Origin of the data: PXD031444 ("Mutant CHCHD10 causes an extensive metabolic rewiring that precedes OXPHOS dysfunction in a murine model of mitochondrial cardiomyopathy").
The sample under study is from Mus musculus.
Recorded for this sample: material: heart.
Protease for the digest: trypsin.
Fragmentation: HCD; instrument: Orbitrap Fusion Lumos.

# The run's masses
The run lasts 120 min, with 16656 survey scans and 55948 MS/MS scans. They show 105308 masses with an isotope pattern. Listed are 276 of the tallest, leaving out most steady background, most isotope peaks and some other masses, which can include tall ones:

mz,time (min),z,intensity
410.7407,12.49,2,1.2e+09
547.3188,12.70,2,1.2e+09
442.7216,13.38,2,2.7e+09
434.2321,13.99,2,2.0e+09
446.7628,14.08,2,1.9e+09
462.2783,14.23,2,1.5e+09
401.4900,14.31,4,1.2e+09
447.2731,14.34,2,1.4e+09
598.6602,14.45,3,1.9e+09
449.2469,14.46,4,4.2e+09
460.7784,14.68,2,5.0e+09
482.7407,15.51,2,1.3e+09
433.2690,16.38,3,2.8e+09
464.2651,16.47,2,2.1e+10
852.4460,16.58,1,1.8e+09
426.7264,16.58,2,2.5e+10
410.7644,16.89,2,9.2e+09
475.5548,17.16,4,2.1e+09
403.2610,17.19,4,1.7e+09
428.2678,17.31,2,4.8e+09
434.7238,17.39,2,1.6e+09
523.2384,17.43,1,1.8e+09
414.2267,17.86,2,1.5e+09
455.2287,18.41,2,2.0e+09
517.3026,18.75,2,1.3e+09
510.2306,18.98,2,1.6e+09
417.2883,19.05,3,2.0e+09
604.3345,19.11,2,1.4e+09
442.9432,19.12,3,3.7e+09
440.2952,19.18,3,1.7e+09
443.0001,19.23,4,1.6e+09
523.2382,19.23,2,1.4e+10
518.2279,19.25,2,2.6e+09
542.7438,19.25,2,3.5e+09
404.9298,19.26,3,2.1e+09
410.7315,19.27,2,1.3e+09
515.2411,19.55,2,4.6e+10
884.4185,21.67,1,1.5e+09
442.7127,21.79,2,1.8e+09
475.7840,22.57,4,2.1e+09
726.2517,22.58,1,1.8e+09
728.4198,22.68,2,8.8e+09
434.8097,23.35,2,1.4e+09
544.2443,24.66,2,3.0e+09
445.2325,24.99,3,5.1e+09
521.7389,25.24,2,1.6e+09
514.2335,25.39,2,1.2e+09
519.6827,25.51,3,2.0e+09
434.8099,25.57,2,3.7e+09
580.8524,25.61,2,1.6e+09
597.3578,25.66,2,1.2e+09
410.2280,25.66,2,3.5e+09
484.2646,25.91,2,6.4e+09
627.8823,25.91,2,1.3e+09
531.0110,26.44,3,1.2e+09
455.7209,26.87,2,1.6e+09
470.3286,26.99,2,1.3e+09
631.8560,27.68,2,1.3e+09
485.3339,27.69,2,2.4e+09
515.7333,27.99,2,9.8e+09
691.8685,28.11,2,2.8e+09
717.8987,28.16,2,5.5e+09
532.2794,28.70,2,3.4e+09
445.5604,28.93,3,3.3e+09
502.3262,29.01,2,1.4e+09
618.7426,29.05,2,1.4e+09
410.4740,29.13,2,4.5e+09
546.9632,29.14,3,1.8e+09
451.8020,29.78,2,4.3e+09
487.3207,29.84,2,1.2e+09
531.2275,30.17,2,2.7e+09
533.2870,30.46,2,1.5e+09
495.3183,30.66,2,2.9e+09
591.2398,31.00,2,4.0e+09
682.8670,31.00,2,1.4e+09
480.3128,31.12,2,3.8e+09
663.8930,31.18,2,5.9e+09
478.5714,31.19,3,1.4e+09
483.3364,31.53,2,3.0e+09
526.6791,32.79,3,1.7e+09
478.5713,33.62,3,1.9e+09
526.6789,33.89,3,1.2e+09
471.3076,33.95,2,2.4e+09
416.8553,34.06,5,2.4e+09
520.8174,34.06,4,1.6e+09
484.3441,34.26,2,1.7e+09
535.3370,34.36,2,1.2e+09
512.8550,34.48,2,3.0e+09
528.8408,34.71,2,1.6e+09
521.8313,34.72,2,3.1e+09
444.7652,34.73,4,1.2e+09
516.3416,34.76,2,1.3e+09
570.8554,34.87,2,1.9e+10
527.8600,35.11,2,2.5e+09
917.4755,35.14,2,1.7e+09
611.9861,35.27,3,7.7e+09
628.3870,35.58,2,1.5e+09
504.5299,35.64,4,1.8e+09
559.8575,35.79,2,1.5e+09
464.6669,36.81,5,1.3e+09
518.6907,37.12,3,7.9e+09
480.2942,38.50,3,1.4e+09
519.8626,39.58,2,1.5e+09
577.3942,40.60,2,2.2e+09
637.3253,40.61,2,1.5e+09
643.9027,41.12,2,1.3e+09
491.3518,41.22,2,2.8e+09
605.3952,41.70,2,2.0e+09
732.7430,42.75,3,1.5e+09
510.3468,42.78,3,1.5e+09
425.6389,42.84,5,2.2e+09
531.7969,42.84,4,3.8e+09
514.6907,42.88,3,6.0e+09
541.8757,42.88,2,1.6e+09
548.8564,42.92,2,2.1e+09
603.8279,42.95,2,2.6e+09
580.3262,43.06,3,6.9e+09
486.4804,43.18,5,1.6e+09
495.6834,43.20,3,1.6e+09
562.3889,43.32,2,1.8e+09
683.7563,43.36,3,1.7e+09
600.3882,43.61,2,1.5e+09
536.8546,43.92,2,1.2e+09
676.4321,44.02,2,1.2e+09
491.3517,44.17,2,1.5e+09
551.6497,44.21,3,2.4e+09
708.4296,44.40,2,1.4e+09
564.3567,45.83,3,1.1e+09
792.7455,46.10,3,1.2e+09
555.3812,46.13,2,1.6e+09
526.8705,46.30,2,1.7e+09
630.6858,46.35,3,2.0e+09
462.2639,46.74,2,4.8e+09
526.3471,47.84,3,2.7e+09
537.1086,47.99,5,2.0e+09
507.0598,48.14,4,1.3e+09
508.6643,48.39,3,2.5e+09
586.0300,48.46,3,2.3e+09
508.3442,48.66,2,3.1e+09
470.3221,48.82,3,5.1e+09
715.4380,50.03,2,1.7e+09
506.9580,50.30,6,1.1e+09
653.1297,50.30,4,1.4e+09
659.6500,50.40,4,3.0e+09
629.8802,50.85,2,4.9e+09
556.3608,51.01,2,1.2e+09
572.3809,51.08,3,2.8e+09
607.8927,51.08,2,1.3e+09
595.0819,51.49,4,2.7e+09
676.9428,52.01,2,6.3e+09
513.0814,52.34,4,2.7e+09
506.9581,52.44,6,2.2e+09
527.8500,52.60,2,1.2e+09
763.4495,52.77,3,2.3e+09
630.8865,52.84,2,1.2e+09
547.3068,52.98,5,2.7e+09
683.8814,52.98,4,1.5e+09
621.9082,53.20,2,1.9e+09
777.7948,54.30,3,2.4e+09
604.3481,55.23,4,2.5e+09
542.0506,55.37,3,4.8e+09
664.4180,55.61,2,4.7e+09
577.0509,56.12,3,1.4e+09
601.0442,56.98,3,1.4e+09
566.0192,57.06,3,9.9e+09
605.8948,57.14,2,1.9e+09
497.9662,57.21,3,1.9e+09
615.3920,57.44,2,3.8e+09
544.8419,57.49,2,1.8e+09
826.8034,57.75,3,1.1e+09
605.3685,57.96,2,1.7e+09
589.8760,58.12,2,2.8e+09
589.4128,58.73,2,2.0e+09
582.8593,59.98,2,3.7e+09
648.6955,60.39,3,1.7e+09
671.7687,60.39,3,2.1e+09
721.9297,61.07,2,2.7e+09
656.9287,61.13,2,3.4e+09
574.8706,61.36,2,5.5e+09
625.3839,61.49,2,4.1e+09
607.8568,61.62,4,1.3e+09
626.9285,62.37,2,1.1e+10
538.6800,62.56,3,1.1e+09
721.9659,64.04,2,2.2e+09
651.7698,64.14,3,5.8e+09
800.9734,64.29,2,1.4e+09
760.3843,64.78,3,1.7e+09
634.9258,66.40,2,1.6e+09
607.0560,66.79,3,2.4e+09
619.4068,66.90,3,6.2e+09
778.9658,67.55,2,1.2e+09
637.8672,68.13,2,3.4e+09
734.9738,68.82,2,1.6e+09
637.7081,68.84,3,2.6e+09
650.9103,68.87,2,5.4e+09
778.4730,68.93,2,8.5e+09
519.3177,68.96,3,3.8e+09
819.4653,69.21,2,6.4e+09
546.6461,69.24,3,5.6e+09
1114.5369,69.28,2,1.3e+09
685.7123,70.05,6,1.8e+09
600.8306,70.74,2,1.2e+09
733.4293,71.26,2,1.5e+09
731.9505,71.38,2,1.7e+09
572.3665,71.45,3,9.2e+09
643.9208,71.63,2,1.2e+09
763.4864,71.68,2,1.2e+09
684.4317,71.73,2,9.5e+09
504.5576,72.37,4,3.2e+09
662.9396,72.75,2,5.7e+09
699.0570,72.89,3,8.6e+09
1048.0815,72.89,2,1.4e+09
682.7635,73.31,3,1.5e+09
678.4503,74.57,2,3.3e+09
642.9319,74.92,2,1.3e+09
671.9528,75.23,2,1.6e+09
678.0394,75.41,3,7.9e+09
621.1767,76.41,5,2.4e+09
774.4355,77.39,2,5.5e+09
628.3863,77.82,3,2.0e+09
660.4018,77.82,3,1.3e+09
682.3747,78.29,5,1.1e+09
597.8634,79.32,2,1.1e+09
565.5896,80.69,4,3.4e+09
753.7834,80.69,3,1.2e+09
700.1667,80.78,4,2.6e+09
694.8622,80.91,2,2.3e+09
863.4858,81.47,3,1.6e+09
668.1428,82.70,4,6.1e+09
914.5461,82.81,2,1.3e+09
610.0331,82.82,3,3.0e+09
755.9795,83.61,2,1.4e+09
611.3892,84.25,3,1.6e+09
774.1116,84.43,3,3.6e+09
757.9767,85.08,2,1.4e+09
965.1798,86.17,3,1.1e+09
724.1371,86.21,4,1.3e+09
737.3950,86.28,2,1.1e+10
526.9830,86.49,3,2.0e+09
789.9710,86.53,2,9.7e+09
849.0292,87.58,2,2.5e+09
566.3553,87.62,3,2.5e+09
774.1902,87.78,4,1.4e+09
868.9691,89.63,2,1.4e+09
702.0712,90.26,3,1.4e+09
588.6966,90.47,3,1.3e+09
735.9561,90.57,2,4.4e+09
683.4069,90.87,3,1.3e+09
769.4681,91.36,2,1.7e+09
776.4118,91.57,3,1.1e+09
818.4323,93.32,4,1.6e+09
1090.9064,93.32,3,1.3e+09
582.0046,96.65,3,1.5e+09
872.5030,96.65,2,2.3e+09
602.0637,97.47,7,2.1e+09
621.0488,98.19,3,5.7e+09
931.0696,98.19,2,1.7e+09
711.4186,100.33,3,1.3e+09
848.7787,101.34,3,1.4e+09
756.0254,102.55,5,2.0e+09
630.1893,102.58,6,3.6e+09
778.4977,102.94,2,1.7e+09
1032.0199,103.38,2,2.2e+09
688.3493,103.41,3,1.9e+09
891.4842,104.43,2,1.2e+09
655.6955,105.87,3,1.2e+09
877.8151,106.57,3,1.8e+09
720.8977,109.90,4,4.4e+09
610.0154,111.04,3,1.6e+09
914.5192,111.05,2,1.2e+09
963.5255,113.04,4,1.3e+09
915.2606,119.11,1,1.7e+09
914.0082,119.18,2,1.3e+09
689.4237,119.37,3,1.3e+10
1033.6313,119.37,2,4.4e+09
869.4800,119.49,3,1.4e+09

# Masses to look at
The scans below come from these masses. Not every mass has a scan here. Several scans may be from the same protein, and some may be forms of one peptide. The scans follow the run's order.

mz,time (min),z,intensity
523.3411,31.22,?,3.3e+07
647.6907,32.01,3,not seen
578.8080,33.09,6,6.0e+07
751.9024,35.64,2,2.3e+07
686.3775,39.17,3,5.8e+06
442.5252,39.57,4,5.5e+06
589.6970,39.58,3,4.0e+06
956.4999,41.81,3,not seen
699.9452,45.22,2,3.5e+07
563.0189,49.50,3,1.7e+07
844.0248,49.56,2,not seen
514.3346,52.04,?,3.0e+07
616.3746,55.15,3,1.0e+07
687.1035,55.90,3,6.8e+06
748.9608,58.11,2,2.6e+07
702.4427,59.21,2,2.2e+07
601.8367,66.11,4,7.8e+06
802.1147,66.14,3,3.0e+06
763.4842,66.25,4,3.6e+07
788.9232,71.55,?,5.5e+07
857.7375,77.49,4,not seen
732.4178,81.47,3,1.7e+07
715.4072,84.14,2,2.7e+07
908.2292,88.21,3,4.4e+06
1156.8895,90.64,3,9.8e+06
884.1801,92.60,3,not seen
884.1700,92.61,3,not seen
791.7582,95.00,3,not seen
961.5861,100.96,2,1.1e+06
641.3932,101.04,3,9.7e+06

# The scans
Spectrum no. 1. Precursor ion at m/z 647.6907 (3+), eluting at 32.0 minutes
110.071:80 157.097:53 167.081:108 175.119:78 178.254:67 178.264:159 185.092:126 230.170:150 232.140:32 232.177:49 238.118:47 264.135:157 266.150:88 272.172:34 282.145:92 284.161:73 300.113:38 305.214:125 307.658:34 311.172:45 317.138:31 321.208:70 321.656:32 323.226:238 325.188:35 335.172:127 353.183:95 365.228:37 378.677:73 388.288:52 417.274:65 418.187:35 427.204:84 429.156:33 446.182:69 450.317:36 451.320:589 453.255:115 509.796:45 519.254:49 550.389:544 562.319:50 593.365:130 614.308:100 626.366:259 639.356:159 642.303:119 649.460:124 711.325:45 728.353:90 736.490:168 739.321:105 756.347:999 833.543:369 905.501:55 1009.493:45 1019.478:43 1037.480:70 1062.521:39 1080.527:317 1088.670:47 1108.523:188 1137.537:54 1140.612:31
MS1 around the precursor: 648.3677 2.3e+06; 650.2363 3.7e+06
What each peak is: 451.32 is y(1), 550.39 is y(2), 649.46 is y(3), 736.49 is y(4), 833.54 is y(5), 417.27 is y(5)^2, 1088.67 is y(8), 593.37 is y(9)^2, 317.14 is b(2), 446.18 is b(3), 642.30 is b(5), 321.66 is b(5)^2, 756.35 is b(6), 378.68 is b(6)^2, 427.20 is b(7)^2, 1037.48 is b(9), 1108.52 is b(10), 300.11 is b(2)-NH3, 429.16 is b(3)-NH3, 739.32 is b(6)-NH3, 1019.48 is b(9)-H2O, 418.19 is a(3), 614.31 is a(5), 728.35 is a(6), 1009.49 is a(9), 1080.53 is a(10), 157.10 is PS-CO internal, 167.08 is PS-H2O internal, 185.09 is PS internal, 264.14 is PPS-H2O internal, 266.15 is PSV-H2O internal, 282.15 is PPS internal, 284.16 is PSV internal, 311.17 is PVN internal, 353.18 is PPSA internal, 305.21 is tag ion
Suggested sequence: C[Carbamidomethyl]REPVNPPSAPSVVK[TMTpro]
Assignment confidence: almost certain, 99%
Protein: Titin (Ttn, A2ASS6)

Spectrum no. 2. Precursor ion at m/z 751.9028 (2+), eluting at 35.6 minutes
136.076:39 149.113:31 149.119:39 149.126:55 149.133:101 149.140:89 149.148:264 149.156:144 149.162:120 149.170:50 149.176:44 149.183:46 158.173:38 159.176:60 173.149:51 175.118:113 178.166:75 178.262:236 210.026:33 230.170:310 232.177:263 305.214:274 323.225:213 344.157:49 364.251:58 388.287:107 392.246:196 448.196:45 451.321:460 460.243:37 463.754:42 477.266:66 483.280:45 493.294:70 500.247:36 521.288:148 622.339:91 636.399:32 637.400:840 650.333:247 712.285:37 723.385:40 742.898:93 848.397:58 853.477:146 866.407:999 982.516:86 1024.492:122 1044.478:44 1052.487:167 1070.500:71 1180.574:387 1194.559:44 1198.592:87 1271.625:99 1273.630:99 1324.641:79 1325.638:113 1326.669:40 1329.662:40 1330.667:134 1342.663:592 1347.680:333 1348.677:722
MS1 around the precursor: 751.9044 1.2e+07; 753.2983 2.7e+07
What each peak is: 451.32 is y(1), 637.40 is y(2), 853.48 is y(4), 982.52 is y(5), 392.25 is b(1), 521.29 is b(2), 650.33 is b(3), 866.41 is b(5), 1052.49 is b(6), 848.40 is b(5)-H2O, 364.25 is a(1), 493.29 is a(2), 622.34 is a(3), 1024.49 is a(6), 742.90 is parent-H2O^2, 305.21 is tag ion
Suggested sequence: [TMTpro]-SEETDWK[TMTpro]
Assignment confidence: almost certain, 99%
Protein: Titin (Ttn, A2ASS6)

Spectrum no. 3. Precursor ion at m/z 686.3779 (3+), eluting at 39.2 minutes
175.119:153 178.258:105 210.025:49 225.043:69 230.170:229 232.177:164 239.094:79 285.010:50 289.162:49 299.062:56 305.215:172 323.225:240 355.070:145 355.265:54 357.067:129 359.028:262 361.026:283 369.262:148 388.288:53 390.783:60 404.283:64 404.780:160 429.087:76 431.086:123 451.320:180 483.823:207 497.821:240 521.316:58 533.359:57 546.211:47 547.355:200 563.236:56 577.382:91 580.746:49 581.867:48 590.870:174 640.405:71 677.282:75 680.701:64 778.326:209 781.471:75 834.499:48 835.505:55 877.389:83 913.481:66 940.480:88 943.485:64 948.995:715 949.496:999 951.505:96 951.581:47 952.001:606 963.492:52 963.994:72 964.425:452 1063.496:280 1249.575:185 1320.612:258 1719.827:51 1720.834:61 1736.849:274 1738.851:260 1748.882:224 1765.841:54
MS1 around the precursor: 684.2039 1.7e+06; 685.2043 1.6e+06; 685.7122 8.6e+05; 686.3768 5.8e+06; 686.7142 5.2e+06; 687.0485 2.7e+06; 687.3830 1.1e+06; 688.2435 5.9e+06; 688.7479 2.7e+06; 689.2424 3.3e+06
What each peak is: 175.12 is y(1), 289.16 is y(2), 563.24 is y(4), 677.28 is y(5), 778.33 is y(6), 877.39 is y(7), 964.43 is y(8), 1063.50 is y(9), 1249.58 is y(10), 1320.61 is y(11), 369.26 is b(1)^2, 404.78 is b(2)^2, 497.82 is b(3)^2, 547.36 is b(4)^2, 590.87 is b(5)^2, 640.41 is b(6)^2, 546.21 is y(4)-NH3, 581.87 is b(5)-H2O^2, 680.70 is parent-NH3^3, 305.22 is tag ion
Suggested sequence: [TMTpro]-K[TMTpro]AWVSVTNNC[Carbamidomethyl]NR
Assignment confidence: almost certain, 99%
Protein: Titin (Ttn, A2ASS6)

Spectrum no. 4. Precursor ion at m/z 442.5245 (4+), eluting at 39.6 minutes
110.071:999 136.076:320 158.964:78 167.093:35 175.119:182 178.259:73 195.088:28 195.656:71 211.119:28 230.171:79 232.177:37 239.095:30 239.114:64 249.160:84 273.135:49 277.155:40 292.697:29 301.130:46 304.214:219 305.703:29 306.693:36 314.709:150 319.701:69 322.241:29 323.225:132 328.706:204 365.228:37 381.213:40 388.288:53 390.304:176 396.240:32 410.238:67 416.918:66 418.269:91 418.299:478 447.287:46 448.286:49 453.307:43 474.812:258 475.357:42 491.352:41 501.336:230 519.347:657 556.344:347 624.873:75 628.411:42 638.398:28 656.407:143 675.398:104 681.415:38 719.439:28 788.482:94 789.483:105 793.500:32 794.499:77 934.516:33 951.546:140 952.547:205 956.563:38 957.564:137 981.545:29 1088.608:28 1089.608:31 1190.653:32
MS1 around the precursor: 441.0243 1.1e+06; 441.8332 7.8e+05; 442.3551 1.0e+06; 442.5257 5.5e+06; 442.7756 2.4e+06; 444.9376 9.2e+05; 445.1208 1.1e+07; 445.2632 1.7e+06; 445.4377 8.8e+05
What each peak is: 175.12 is y(1), 304.21 is y(2)^2, 418.27 is y(4)^2, 474.81 is y(5)^2, 556.34 is y(6)^2, 624.87 is y(7)^2, 416.92 is y(7)^3, 675.40 is y(8)^2, 418.30 is b(1), 519.35 is b(2), 656.41 is b(3), 328.71 is b(3)^2, 410.24 is b(4)^2, 719.44 is y(3)-NH3, 501.34 is b(2)-H2O, 638.40 is b(3)-H2O, 319.70 is b(3)-H2O^2, 390.30 is a(1), 491.35 is a(2), 628.41 is a(3), 211.12 is TH-CO internal, 239.11 is TH internal, 249.16 is YI-CO internal, 273.14 is HY-CO internal, 277.16 is YI internal, 301.13 is HY internal, 110.07 is imm H, 136.08 is imm Y
Suggested sequence: [TMTpro]-ITHYIVEK[TMTpro]R
Assignment confidence: almost certain, 99%
Protein: Titin (Ttn, A2ASS6)

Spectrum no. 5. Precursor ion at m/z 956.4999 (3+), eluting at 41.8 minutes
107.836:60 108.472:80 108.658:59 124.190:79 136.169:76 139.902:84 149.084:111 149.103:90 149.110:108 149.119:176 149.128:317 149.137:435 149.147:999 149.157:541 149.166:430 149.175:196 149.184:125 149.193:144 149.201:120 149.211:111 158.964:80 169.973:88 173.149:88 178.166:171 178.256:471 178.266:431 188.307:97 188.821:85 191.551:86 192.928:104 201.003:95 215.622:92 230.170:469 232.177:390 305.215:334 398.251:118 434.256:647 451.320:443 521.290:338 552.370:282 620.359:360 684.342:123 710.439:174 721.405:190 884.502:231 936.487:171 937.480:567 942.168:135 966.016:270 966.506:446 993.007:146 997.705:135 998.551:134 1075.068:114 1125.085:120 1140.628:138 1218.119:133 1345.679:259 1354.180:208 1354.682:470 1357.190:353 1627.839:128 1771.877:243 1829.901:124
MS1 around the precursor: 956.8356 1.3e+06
What each peak is: 451.32 is y(1), 552.37 is y(2), 710.44 is y(4), 884.50 is y(6), 998.55 is y(7), 1140.63 is y(9), 966.02 is y(16)^2, 434.26 is b(1), 521.29 is b(2), 620.36 is b(3), 721.41 is b(4), 937.48 is b(6), 684.34 is b(10)-NH3^2, 305.22 is tag ion
Suggested sequence: [TMTpro]-ESVTTDAGRYEITAANSSGTTK[TMTpro]
Assignment confidence: almost certain, 99%
Protein: Titin (Ttn, A2ASS6)

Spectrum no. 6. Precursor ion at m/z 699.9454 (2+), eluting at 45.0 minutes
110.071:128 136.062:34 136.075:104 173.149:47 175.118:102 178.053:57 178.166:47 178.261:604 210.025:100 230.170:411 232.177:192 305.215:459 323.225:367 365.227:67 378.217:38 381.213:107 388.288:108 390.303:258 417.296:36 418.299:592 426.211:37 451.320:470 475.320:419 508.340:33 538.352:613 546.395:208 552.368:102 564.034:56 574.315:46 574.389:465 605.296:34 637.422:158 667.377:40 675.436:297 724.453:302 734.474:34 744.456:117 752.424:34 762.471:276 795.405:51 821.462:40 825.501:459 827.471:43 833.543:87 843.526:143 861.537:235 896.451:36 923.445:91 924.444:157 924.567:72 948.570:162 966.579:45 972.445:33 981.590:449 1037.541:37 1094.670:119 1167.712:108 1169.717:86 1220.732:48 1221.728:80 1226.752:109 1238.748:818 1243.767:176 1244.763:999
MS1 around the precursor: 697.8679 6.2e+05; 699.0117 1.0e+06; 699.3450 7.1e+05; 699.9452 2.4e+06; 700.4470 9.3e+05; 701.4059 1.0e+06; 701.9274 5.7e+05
What each peak is: 451.32 is y(1), 538.35 is y(2), 637.42 is y(3), 724.45 is y(4), 825.50 is y(5), 924.57 is y(6), 981.59 is y(7), 418.30 is b(1), 475.32 is b(2), 574.39 is b(3), 675.44 is b(4), 762.47 is b(5), 861.54 is b(6), 948.57 is b(7), 744.46 is b(5)-H2O, 843.53 is b(6)-H2O, 390.30 is a(1), 546.40 is a(3), 734.47 is a(5), 833.54 is a(6), 305.22 is tag ion
Suggested sequence: [TMTpro]-LGVTSVSK[TMTpro]
Assignment confidence: almost certain, 99%
Protein: Titin (Ttn, A2ASS6)

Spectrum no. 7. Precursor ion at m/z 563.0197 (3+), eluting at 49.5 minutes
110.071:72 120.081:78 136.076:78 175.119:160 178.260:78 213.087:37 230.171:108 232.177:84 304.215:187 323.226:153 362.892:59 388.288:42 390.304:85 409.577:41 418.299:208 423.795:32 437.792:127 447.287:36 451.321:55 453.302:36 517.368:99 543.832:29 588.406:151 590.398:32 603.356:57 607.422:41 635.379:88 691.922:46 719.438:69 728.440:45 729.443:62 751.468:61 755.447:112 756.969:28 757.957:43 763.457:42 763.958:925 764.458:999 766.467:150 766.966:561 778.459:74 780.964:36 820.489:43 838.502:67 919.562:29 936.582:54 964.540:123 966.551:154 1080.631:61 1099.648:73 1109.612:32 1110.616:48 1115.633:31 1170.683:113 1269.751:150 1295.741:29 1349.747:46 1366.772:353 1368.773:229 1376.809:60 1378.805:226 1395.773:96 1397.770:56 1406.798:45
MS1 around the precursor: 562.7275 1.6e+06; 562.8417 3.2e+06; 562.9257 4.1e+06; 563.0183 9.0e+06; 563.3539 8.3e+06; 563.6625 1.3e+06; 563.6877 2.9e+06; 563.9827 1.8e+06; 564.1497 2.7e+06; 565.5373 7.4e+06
What each peak is: 175.12 is y(1), 607.42 is y(2), 304.22 is y(2)^2, 936.58 is y(5), 1099.65 is y(6), 1170.68 is y(7), 1269.75 is y(8), 635.38 is y(8)^2, 418.30 is b(1), 517.37 is b(2), 588.41 is b(3), 751.47 is b(4), 838.50 is b(5), 1080.63 is b(7), 756.97 is b(8)^2, 590.40 is y(2)-NH3, 719.44 is y(3)-NH3, 919.56 is y(5)-NH3, 820.49 is b(5)-H2O, 390.30 is a(1), 136.08 is imm Y
Suggested sequence: [TMTpro]-IVAYSIEK[TMTpro]R
Assignment confidence: almost certain, 99%
Protein: Titin (Ttn, A2ASS6)

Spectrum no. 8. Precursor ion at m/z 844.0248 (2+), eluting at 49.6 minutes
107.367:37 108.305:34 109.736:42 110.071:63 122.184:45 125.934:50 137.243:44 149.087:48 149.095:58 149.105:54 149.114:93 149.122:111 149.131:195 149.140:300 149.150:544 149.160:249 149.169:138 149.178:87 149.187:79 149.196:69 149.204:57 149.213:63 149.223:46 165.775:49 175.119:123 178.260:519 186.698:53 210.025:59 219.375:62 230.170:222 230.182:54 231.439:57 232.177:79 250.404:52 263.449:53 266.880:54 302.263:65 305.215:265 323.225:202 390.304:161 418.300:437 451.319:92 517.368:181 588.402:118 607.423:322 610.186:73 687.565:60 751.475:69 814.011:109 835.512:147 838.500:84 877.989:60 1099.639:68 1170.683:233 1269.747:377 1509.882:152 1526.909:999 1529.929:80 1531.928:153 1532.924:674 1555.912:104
The same neutral mass as scan 7, in a different charge state and at about the same time. The peaks in common include that scan's b(3), b(4), b(5), y(1), y(2), y(6), y(7) and y(8).
What each peak is: 175.12 is y(1), 607.42 is y(2), 1099.64 is y(6), 1170.68 is y(7), 1269.75 is y(8), 418.30 is b(1), 517.37 is b(2), 588.40 is b(3), 751.48 is b(4), 838.50 is b(5), 390.30 is a(1), 835.51 is parent-NH3^2, 305.22 is tag ion
Suggested sequence: [TMTpro]-IVAYSIEK[TMTpro]R
Assignment confidence: almost certain, 99%
Protein: Titin (Ttn, A2ASS6)

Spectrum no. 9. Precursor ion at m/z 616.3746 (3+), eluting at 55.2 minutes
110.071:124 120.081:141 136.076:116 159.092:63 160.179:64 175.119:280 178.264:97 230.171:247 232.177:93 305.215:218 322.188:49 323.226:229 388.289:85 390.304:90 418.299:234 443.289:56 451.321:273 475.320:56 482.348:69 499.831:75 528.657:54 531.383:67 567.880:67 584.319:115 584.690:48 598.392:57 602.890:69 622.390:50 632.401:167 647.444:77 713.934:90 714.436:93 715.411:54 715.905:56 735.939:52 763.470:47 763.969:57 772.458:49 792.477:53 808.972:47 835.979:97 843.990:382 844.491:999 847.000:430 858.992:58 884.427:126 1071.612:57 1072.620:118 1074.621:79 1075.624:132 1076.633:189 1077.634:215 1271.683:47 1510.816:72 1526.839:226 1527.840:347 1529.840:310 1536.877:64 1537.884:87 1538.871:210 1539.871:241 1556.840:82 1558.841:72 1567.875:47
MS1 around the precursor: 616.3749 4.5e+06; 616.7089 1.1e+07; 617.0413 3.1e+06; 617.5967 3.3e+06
What each peak is: 175.12 is y(1), 322.19 is y(2), 584.32 is y(4), 884.43 is y(7), 715.41 is y(9)^2, 418.30 is b(1), 531.38 is b(2), 482.35 is b(3)^2, 567.88 is b(5)^2, 632.40 is b(6)^2, 713.93 is b(7)^2, 763.47 is b(8)^2, 390.30 is a(1), 120.08 is imm F, 136.08 is imm Y, 305.22 is tag ion, 714.44 is b(7)^2 isotope, 763.97 is b(8)^2 isotope
Suggested sequence: [TMTpro]-IIK[TMTpro]GNEYVFR
Assignment confidence: almost certain, 99%
Protein: Titin (Ttn, A2ASS6)

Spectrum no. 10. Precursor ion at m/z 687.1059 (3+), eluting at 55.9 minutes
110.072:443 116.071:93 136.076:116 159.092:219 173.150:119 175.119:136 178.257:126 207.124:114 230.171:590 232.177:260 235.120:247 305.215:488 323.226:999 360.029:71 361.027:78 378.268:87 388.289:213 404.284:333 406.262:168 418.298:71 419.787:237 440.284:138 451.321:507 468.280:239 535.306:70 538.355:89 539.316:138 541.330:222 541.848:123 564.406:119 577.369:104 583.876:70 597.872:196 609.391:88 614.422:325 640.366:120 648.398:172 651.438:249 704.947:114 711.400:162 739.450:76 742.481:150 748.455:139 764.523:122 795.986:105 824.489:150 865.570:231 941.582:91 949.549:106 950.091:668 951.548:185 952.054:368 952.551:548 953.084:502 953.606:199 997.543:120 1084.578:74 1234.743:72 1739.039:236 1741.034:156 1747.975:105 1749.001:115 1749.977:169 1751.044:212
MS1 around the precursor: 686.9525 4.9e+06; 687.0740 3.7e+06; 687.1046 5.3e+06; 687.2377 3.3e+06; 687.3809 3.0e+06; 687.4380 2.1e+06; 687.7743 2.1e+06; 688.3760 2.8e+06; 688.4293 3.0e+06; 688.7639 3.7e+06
What each peak is: 451.32 is y(1), 564.41 is y(2), 651.44 is y(3), 764.52 is y(4), 865.57 is y(5), 406.26 is b(1), 535.31 is b(2), 541.33 is b(4)^2, 597.87 is b(5)^2, 648.40 is b(6)^2, 748.46 is b(8)^2, 739.45 is b(8)-H2O^2, 795.99 is b(9)-H2O^2, 378.27 is a(1), 305.22 is tag ion
Suggested sequence: [TMTpro]-TENK[TMTpro]ITLSIK[TMTpro]
Assignment confidence: almost certain, 99%
Protein: Titin (Ttn, A2ASS6)

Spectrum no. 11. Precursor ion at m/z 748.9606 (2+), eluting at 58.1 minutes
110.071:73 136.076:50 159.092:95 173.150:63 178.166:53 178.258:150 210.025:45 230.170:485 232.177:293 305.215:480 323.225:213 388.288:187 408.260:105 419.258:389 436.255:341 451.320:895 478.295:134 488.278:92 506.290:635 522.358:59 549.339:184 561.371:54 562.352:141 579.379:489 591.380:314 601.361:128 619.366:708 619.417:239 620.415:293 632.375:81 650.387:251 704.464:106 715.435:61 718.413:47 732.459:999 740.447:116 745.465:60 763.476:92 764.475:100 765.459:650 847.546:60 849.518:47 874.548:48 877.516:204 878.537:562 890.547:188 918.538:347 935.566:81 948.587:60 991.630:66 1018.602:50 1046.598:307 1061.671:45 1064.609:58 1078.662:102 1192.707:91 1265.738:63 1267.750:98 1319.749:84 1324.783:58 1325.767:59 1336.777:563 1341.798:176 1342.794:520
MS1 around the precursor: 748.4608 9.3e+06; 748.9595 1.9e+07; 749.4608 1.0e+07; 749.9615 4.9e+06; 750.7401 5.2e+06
What each peak is: 451.32 is y(1), 579.38 is y(2), 765.46 is y(3), 878.54 is y(4), 991.63 is y(5), 1078.66 is y(6), 419.26 is b(1), 506.29 is b(2), 732.46 is b(4), 918.54 is b(5), 1046.60 is b(6), 561.37 is y(2)-H2O, 562.35 is y(2)-NH3, 488.28 is b(2)-H2O, 601.36 is b(3)-H2O, 715.44 is b(4)-NH3, 478.30 is a(2), 591.38 is a(3), 704.46 is a(4), 890.55 is a(5), 1018.60 is a(6), 740.45 is parent-NH3^2, 159.09 is imm W, 305.22 is tag ion
Suggested sequence: [TMTpro]-NSILWQK[TMTpro]
Assignment confidence: almost certain, 99%
Protein: Titin (Ttn, A2ASS6)

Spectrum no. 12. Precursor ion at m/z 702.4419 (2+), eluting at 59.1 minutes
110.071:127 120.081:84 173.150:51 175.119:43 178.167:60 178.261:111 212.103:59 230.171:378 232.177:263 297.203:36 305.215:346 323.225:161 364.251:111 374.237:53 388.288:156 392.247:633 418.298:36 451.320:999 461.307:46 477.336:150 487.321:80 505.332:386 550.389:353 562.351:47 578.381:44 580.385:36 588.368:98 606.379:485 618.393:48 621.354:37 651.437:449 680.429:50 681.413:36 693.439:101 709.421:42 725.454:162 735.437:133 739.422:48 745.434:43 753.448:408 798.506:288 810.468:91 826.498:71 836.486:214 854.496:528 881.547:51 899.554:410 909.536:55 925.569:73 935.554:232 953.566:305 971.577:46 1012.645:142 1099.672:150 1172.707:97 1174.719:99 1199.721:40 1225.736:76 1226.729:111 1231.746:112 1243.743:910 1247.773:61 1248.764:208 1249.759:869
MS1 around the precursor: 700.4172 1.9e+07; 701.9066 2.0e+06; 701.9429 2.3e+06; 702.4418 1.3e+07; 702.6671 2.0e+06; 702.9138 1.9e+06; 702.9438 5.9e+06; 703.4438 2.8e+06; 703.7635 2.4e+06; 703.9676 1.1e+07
What each peak is: 451.32 is y(1), 550.39 is y(2), 651.44 is y(3), 798.51 is y(4), 899.55 is y(5), 1012.65 is y(6), 392.25 is b(1), 505.33 is b(2), 606.38 is b(3), 753.45 is b(4), 854.50 is b(5), 953.57 is b(6), 881.55 is y(5)-H2O, 487.32 is b(2)-H2O, 588.37 is b(3)-H2O, 735.44 is b(4)-H2O, 836.49 is b(5)-H2O, 935.55 is b(6)-H2O, 364.25 is a(1), 477.34 is a(2), 578.38 is a(3), 725.45 is a(4), 826.50 is a(5), 925.57 is a(6), 693.44 is parent-H2O^2, 120.08 is imm F, 305.22 is tag ion
Suggested sequence: [TMTpro]-SITFTVK[TMTpro]
Assignment confidence: almost certain, 99%
Protein: Titin (Ttn, A2ASS6)

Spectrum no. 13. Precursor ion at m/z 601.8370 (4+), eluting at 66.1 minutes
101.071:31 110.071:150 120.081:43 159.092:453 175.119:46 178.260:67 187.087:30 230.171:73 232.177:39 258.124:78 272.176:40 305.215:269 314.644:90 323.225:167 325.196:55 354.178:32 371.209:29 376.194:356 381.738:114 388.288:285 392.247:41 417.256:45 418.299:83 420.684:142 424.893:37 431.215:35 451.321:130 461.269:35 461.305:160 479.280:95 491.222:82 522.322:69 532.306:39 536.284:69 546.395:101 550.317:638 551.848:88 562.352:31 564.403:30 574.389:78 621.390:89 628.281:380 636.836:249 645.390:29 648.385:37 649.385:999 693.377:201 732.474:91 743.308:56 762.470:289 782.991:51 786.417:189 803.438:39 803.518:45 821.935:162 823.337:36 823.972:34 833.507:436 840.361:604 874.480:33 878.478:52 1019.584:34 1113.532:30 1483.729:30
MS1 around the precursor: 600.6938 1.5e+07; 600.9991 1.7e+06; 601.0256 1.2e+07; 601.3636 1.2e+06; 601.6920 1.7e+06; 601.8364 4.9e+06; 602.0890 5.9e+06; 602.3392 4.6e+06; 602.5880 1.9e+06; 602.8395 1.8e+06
What each peak is: 175.12 is y(1), 376.19 is y(4), 491.22 is y(5), 628.28 is y(6), 314.64 is y(6)^2, 743.31 is y(7), 840.36 is y(8), 420.68 is y(8)^2, 636.84 is y(9)^2, 424.89 is y(9)^3, 693.38 is y(10)^2, 786.42 is y(11)^2, 821.94 is y(12)^2, 878.48 is y(13)^2, 392.25 is b(1), 479.28 is b(2), 550.32 is b(3), 649.39 is b(4), 762.47 is b(5), 833.51 is b(6), 1019.58 is b(7), 782.99 is b(9)^2, 823.34 is y(8)-NH3, 461.27 is b(2)-H2O, 532.31 is b(3)-H2O, 522.32 is a(3), 621.39 is a(4), 258.12 is AW internal, 371.21 is LAW internal, 546.40 is LK[TMTpro] internal, 645.39 is K[TMTpro]PD internal, 732.47 is WLK[TMTpro] internal, 110.07 is imm H, 159.09 is imm W, 305.22 is tag ion
Suggested sequence: [TMTpro]-SSAVLAWLK[TMTpro]PDHDGGSR
Assignment confidence: almost certain, 99%
Protein: Titin (Ttn, A2ASS6)

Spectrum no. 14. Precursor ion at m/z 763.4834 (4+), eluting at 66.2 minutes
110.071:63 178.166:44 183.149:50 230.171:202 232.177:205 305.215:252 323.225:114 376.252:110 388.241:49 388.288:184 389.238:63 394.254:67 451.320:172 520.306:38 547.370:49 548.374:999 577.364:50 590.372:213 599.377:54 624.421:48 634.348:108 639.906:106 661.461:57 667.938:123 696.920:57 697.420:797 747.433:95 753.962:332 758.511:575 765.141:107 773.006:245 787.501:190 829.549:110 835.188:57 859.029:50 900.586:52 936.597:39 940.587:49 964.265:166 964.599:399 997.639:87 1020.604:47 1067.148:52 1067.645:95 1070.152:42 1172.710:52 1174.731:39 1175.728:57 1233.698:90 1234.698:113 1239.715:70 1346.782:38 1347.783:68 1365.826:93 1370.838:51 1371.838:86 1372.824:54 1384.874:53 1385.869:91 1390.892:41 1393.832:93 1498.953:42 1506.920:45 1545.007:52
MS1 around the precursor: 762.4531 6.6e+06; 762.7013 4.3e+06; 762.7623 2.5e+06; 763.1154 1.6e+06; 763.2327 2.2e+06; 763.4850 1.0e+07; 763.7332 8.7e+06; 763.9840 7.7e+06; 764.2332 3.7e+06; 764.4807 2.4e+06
What each peak is: 451.32 is y(1), 548.37 is y(2), 661.46 is y(3), 758.51 is y(4), 624.42 is y(6)^2, 667.94 is y(7)^2, 1545.01 is y(9), 773.01 is y(9)^2, 829.55 is y(10)^2, 936.60 is y(12)^2, 376.25 is b(1), 520.31 is b(3), 634.35 is b(4), 747.43 is b(5), 590.37 is b(6)^2, 639.91 is b(7)^2, 1393.83 is b(8), 697.42 is b(8)^2, 1506.92 is b(9), 753.96 is b(9)^2, 859.03 is b(11)^2, 765.14 is b(14)^3, 835.19 is b(16)^3, 577.36 is SGK[TMTpro] internal, 787.50 is PISGK[TMTpro] internal, 305.22 is tag ion
Suggested sequence: [TMTpro]-AGSNLK[TMTpro]VDIPISGK[TMTpro]PLPK[TMTpro]
Assignment confidence: almost certain, 99%
Protein: Titin (Ttn, A2ASS6)

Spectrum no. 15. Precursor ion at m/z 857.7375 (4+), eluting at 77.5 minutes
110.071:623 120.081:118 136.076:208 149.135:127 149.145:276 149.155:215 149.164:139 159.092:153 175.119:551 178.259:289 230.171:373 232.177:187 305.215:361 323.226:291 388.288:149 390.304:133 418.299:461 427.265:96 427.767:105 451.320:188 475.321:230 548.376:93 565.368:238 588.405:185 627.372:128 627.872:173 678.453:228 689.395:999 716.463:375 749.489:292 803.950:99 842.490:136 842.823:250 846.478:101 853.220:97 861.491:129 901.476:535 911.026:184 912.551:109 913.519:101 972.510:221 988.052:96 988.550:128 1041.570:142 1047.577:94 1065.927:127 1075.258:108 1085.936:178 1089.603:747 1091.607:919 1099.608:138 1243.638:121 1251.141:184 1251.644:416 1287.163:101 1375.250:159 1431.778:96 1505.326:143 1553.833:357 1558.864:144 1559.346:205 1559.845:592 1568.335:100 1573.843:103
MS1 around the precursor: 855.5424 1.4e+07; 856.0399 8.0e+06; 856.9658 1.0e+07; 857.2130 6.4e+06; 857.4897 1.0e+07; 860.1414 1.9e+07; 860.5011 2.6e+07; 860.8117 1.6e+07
What each peak is: 175.12 is y(1), 689.40 is y(6), 901.48 is y(8), 803.95 is y(11)^2, 988.05 is y(15)^2, 418.30 is b(1), 565.37 is b(2), 678.45 is b(3), 749.49 is b(4), 912.55 is b(5), 627.37 is b(8)^2, 842.49 is b(17)^3, 390.30 is a(1), 120.08 is imm F, 136.08 is imm Y, 159.09 is imm W, 305.22 is tag ion, 627.87 is b(8)^2 isotope, 842.82 is b(17)^3 isotope, 988.55 is y(15)^2 isotope
Suggested sequence: [TMTpro]-LFIAYQGRPTPTAVWSK[TMTpro]PDSNLSIR with an M+2 precursor
Assignment confidence: more likely than not, 65%
Alternative assignments: [TMTpro]-LFIAYQ[Deamidated]GRPTPTAVWSK[TMTpro]PDSNLSIR with an M+1 precursor, less likely, 25%
The 1 Da shift has two readings: isotope or deamidation.
Protein: Titin (Ttn, A2ASS6)

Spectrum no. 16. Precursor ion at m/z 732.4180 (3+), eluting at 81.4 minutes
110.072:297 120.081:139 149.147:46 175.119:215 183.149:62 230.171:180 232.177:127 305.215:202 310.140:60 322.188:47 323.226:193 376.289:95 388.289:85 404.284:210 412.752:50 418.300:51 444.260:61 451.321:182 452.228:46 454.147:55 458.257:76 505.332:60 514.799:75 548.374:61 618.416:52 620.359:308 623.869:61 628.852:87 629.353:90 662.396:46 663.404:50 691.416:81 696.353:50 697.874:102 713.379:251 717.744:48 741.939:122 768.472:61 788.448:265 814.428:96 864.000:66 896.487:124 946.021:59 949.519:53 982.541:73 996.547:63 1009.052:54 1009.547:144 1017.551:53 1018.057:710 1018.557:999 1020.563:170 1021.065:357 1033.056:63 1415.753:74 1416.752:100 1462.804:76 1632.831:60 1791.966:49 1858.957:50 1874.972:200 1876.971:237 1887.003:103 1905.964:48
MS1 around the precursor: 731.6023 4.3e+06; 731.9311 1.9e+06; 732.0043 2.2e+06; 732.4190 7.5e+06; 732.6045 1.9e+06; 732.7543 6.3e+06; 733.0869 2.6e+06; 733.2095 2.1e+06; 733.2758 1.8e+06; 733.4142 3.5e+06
What each peak is: 175.12 is y(1), 322.19 is y(2), 713.38 is y(5), 814.43 is y(6), 623.87 is y(7)^2, 1462.80 is y(9), 788.45 is y(10)^2, 1791.97 is y(12), 896.49 is y(12)^2, 404.28 is b(1), 505.33 is b(2), 620.36 is b(3), 949.52 is b(6), 691.42 is b(7)^2, 741.94 is b(8)^2, 864.00 is b(10)^2, 452.23 is y(3)-NH3, 696.35 is y(5)-NH3, 376.29 is a(1), 663.40 is EK[TMTpro]T internal, 120.08 is imm F, 305.22 is tag ion
Suggested sequence: [TMTpro]-VTDLSEK[TMTpro]TPFFFR
Assignment confidence: almost certain, 99%
Protein: Titin (Ttn, A2ASS6)

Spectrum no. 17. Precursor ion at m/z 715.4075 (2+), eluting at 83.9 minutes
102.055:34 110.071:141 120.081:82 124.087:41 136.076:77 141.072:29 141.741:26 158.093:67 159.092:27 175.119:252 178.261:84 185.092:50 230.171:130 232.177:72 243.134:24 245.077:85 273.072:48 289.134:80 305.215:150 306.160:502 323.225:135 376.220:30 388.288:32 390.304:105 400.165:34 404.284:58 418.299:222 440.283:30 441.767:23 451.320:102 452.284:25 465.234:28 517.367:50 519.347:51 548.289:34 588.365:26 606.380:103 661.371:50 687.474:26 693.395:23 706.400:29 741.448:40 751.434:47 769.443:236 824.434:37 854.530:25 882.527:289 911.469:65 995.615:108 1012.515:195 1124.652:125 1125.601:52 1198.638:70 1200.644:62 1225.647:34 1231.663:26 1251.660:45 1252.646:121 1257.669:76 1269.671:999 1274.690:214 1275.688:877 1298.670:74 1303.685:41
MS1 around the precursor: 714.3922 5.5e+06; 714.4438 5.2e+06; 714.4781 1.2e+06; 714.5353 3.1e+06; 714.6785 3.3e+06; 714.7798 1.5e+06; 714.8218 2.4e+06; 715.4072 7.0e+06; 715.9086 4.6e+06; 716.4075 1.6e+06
What each peak is: 175.12 is y(1), 306.16 is y(2), 548.29 is y(4), 661.37 is y(5), 824.43 is y(6), 911.47 is y(7), 1012.52 is y(8), 418.30 is b(1), 519.35 is b(2), 606.38 is b(3), 769.44 is b(4), 882.53 is b(5), 995.62 is b(6), 1124.65 is b(7), 158.09 is y(1)-NH3, 289.13 is y(2)-NH3, 588.37 is b(3)-H2O, 751.43 is b(4)-H2O, 390.30 is a(1), 741.45 is a(4), 854.53 is a(5), 706.40 is parent-H2O^2, 465.23 is TSYL internal, 102.06 is imm E, 136.08 is imm Y, 305.22 is tag ion
Suggested sequence: [TMTpro]-ITSYLLEMR
Assignment confidence: almost certain, 99%
Protein: Titin (Ttn, A2ASS6)

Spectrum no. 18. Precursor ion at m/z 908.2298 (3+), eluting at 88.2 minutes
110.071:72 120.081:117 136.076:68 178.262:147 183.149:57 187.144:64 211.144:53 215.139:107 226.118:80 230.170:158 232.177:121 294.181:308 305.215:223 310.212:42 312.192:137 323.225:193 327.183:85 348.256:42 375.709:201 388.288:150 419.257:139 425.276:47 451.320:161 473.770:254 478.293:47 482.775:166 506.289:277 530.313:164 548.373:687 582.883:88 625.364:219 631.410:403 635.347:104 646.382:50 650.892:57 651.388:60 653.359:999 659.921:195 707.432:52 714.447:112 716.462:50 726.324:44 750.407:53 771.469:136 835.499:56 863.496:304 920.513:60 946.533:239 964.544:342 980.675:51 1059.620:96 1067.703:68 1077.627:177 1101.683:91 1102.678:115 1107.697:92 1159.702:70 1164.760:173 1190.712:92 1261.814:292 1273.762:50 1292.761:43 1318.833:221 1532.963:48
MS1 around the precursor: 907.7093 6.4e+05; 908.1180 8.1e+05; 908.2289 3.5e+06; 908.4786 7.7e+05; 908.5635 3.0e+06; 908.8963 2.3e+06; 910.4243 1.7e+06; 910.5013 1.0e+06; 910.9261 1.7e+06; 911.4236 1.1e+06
What each peak is: 451.32 is y(1), 548.37 is y(2), 980.68 is y(3), 1067.70 is y(4), 1164.76 is y(5), 582.88 is y(5)^2, 1261.81 is y(6), 631.41 is y(6)^2, 1318.83 is y(7), 659.92 is y(7)^2, 716.46 is y(8)^2, 1532.96 is y(9), 419.26 is b(1), 506.29 is b(2), 653.36 is b(3), 750.41 is b(4), 863.50 is b(5), 964.54 is b(6), 1077.63 is b(7), 1190.71 is b(8), 635.35 is b(3)-H2O, 946.53 is b(6)-H2O, 1059.62 is b(7)-H2O, 478.29 is a(2), 625.36 is a(3), 835.50 is a(5), 183.15 is PI-CO internal, 187.14 is IT-CO internal, 211.14 is PI internal, 215.14 is IT internal, 294.18 is PIT-H2O internal, 312.19 is PIT internal, 425.28 is PITI internal, 714.45 is PPSK[TMTpro] internal, 120.08 is imm F, 305.22 is tag ion
Suggested sequence: [TMTpro]-NSFPITIITLGPPSK[TMTpro]PK[TMTpro]
Assignment confidence: almost certain, 99%
Protein: Titin (Ttn, A2ASS6)

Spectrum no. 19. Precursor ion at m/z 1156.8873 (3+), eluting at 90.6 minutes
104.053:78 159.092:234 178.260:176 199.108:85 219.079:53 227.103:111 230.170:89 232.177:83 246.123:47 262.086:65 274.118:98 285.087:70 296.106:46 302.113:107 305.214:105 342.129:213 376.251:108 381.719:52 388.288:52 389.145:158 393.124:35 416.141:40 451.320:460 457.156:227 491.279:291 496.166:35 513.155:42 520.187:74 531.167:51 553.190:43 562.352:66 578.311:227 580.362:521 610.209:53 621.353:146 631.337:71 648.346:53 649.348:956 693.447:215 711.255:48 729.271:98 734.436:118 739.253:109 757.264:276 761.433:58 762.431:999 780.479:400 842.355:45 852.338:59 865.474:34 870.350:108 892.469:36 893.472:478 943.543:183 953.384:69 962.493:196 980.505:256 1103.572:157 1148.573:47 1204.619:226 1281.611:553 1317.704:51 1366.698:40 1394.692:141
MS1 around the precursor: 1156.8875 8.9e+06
What each peak is: 451.32 is y(1), 580.36 is y(2), 693.45 is y(3), 780.48 is y(4), 943.54 is y(5), 1103.57 is y(6), 1204.62 is y(7), 1317.70 is y(8), 376.25 is b(1), 491.28 is b(2), 578.31 is b(3), 649.35 is b(4), 762.43 is b(5), 893.47 is b(6), 980.51 is b(7), 1281.61 is b(9), 1394.69 is b(10), 562.35 is y(2)-H2O, 631.34 is b(4)-H2O, 962.49 is b(7)-H2O, 1148.57 is b(8)-H2O, 621.35 is a(4), 734.44 is a(5), 865.47 is a(6), 1366.70 is a(10), 199.11 is PE-CO internal, 219.08 is MS internal, 227.10 is PE internal, 246.12 is SW-CO internal, 262.09 is TC[Carbamidomethyl] internal, 274.12 is SW internal, 302.11 is WD internal, 342.13 is PED internal, 389.15 is SWD internal, 457.16 is PEDD internal, 520.19 is MSWD internal, 104.05 is imm M, 159.09 is imm W, 305.21 is tag ion
Suggested sequence: [TMTpro]-ADSAIMSWDIPEDDGGGEITC[Carbamidomethyl]YSIEK[TMTpro] with an M+1 precursor
Assignment confidence: almost certain, 99%
Protein: Titin (Ttn, A2ASS6)

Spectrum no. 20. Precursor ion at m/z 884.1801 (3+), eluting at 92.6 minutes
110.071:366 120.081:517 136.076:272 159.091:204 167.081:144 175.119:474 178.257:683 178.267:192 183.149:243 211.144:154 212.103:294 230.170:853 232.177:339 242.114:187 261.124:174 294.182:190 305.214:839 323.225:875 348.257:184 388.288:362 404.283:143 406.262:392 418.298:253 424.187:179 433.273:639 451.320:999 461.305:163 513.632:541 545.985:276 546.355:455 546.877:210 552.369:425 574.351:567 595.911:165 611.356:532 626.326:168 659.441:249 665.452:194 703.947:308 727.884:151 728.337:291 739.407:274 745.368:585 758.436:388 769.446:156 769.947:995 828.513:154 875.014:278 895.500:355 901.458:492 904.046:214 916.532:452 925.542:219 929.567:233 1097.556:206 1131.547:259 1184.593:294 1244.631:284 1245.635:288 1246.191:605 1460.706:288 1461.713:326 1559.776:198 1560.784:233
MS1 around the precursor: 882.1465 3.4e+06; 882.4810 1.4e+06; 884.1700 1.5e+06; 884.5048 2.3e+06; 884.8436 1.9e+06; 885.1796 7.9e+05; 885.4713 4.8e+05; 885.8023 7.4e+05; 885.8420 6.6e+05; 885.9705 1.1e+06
What each peak is: 175.12 is y(1), 745.37 is y(5), 901.46 is y(7), 1131.55 is y(9), 1244.63 is y(10), 1460.71 is y(12), 1559.78 is y(13), 433.27 is b(1), 546.36 is b(2), 659.44 is b(3), 595.91 is b(5)^2, 703.95 is b(7)^2, 904.05 is b(11)^2, 728.34 is y(5)-NH3, 424.19 is PYY internal, 120.08 is imm F, 136.08 is imm Y, 305.21 is tag ion, 1245.64 is y(10) isotope, 1461.71 is y(12) isotope, 1560.78 is y(13) isotope
Suggested sequence: [TMTpro]-QILK[TMTpro]VSELTEGVPYYFR
Assignment confidence: almost certain, 99%
Protein: Titin (Ttn, A2ASS6)

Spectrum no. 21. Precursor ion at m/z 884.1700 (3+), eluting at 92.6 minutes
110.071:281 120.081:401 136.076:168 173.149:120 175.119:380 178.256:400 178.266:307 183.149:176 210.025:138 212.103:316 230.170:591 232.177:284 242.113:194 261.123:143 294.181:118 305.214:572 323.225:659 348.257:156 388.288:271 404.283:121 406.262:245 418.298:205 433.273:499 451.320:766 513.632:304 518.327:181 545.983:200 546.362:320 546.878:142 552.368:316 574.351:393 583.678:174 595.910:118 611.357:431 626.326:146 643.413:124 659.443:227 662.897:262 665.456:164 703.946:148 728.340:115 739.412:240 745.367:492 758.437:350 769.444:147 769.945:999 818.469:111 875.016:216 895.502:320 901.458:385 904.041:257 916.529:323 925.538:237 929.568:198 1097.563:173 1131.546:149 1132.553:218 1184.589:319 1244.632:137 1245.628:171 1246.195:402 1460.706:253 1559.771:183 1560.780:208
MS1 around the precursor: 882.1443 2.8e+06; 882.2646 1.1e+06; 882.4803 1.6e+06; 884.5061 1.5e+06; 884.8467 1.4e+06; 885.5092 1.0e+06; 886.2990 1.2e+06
The same precursor as scan 20 and at about the same time. Shared peaks include that scan's b(11)^2, y(1), y(5), y(7), y(9), y(10), y(12) and y(13).
What each peak is: 175.12 is y(1), 745.37 is y(5), 901.46 is y(7), 1131.55 is y(9), 1244.63 is y(10), 1460.71 is y(12), 1559.77 is y(13), 433.27 is b(1), 546.36 is b(2), 659.44 is b(3), 595.91 is b(5)^2, 703.95 is b(7)^2, 904.04 is b(11)^2, 728.34 is y(5)-NH3, 120.08 is imm F, 136.08 is imm Y, 305.21 is tag ion, 1245.63 is y(10) isotope, 1560.78 is y(13) isotope
Suggested sequence: [TMTpro]-QILK[TMTpro]VSELTEGVPYYFR
Assignment confidence: highly likely, 90%
Protein: Titin (Ttn, A2ASS6)

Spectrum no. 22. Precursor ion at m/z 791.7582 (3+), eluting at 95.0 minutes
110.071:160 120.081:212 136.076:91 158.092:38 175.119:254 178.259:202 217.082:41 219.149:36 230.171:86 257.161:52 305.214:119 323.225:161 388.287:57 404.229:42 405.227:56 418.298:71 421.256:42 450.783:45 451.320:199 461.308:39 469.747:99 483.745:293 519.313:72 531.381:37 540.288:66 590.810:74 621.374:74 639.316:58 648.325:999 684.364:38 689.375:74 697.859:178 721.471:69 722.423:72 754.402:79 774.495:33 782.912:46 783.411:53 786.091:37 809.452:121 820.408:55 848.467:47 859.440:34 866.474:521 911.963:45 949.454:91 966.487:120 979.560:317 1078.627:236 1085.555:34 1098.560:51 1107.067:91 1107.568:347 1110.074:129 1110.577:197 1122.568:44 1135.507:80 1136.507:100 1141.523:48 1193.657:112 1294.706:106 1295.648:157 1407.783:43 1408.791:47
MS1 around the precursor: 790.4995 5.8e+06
What each peak is: 175.12 is y(1), 421.26 is y(3), 621.37 is y(5), 722.42 is y(6), 809.45 is y(7), 405.23 is y(7)^2, 866.47 is y(8), 979.56 is y(9), 1078.63 is y(10), 1193.66 is y(11), 1294.71 is y(12), 1407.78 is y(13), 966.49 is b(5), 483.75 is b(5)^2, 540.29 is b(6)^2, 590.81 is b(7)^2, 1295.65 is b(8), 648.33 is b(8)^2, 697.86 is b(9)^2, 754.40 is b(10)^2, 782.91 is b(11)^2, 158.09 is y(1)-NH3, 257.16 is y(2)-NH3, 404.23 is y(3)-NH3, 848.47 is y(8)-H2O, 689.38 is b(3)-NH3, 820.41 is b(4)-NH3, 949.45 is b(5)-NH3, 639.32 is b(8)-H2O^2, 911.96 is b(14)-NH3^2, 786.09 is parent-NH3^3, 217.08 is TD internal, 120.08 is imm F, 305.21 is tag ion, 783.41 is b(11)^2 isotope, 1408.79 is y(13) isotope
Suggested sequence: [TMTpro]-RMNMEITDVLGSTSLFVR
Assignment confidence: almost certain, 99%
Protein: Titin (Ttn, A2ASS6)

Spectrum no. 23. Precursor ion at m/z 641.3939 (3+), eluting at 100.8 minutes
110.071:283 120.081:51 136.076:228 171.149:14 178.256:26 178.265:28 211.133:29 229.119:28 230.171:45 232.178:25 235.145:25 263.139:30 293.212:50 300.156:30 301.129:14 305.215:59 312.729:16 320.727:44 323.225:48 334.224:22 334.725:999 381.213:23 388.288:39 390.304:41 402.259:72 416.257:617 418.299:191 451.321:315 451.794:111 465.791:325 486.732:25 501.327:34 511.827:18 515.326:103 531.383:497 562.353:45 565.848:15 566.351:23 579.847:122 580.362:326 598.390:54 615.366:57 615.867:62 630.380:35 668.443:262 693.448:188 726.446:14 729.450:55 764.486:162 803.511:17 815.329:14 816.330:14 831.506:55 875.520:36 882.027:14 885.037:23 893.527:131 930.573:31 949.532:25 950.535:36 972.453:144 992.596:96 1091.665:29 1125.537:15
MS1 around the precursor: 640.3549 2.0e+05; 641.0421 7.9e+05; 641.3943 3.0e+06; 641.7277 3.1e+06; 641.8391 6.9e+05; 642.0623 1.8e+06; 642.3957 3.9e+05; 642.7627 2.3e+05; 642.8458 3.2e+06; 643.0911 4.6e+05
What each peak is: 451.32 is y(1), 580.36 is y(2), 693.45 is y(3), 764.49 is y(4), 893.53 is y(5), 992.60 is y(6), 1091.67 is y(7), 418.30 is b(1), 531.38 is b(2), 668.44 is b(3), 334.73 is b(3)^2, 831.51 is b(4), 416.26 is b(4)^2, 930.57 is b(5), 465.79 is b(5)^2, 515.33 is b(6)^2, 579.85 is b(7)^2, 615.37 is b(8)^2, 562.35 is y(2)-H2O, 875.52 is y(5)-H2O, 390.30 is a(1), 803.51 is a(4), 229.12 is VE internal, 235.15 is YV-CO internal, 263.14 is YV internal, 300.16 is VEA internal, 301.13 is HY internal, 110.07 is imm H, 136.08 is imm Y, 305.22 is tag ion, 615.87 is b(8)^2 isotope
Suggested sequence: [TMTpro]-IIHYVVEALEK[TMTpro]
Assignment confidence: almost certain, 99%
Protein: Titin (Ttn, A2ASS6)
Apparently also in the isolation window: [TMTpro]-LPDVYGVFQFK[TMTpro] (3+, m/z 641.04): 598.39 is y(2), 630.38 is b(3), 726.45 is y(3), 729.45 is b(4), 949.53 is b(6)

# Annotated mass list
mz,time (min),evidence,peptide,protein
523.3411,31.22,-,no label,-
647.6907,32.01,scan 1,C[Carbamidomethyl]REPVNPPSAPSVVK[TMTpro],Ttn
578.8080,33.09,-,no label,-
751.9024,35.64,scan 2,[TMTpro]-SEETDWK[TMTpro],Ttn
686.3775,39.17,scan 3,[TMTpro]-K[TMTpro]AWVSVTNNC[Carbamidomethyl]NR,Ttn
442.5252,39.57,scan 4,[TMTpro]-ITHYIVEK[TMTpro]R,Ttn
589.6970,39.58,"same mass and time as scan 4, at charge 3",[TMTpro]-ITHYIVEK[TMTpro]R,Ttn
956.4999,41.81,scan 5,[TMTpro]-ESVTTDAGRYEITAANSSGTTK[TMTpro],Ttn
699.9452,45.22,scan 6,[TMTpro]-LGVTSVSK[TMTpro],Ttn
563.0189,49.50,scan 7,[TMTpro]-IVAYSIEK[TMTpro]R,Ttn
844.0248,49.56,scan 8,[TMTpro]-IVAYSIEK[TMTpro]R,Ttn
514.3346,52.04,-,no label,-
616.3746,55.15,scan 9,[TMTpro]-IIK[TMTpro]GNEYVFR,Ttn
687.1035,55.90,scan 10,[TMTpro]-TENK[TMTpro]ITLSIK[TMTpro],Ttn
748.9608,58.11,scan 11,[TMTpro]-NSILWQK[TMTpro],Ttn
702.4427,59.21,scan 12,[TMTpro]-SITFTVK[TMTpro],Ttn
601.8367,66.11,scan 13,[TMTpro]-SSAVLAWLK[TMTpro]PDHDGGSR,Ttn
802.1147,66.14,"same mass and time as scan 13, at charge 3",[TMTpro]-SSAVLAWLK[TMTpro]PDHDGGSR,Ttn
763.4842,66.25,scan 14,[TMTpro]-AGSNLK[TMTpro]VDIPISGK[TMTpro]PLPK[TMTpro],Ttn
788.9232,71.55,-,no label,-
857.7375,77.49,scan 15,[TMTpro]-LFIAYQGRPTPTAVWSK[TMTpro]PDSNLSIR with an M+2 precursor (uncertain),Ttn
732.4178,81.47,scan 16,[TMTpro]-VTDLSEK[TMTpro]TPFFFR,Ttn
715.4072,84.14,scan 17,[TMTpro]-ITSYLLEMR,Ttn
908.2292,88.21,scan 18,[TMTpro]-NSFPITIITLGPPSK[TMTpro]PK[TMTpro],Ttn
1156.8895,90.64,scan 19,[TMTpro]-ADSAIMSWDIPEDDGGGEITC[Carbamidomethyl]YSIEK[TMTpro] with an M+1 precursor,Ttn
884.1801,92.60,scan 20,[TMTpro]-QILK[TMTpro]VSELTEGVPYYFR,Ttn
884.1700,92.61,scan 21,[TMTpro]-QILK[TMTpro]VSELTEGVPYYFR,Ttn
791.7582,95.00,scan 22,[TMTpro]-RMNMEITDVLGSTSLFVR,Ttn
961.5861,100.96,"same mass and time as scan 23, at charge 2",[TMTpro]-IIHYVVEALEK[TMTpro],Ttn
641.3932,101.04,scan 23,[TMTpro]-IIHYVVEALEK[TMTpro],Ttn

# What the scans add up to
- Scans 1, 2, 3, 4, 5, 6, 7, 8, 9, 10, 11, 12, 13, 14, 15, 16, 17, 18, 19, 20, 21, 22 and 23: 21 peptides of Titin (Ttn, A2ASS6). These scans cover residues 27914-27920, 28111-28122, 28170-28177, 28195-28205, 28279-28296, 28327-28348, 28501-28507, 28787-28795, 28819-28828, 29215-29227, 29404-29413, 29434-29450, 29460-29485, 29675-29683, 29791-29808, 30036-30050, 30166-30190, 30227-30233, 30294-30310 and 30349-30374 of its 35213 residues.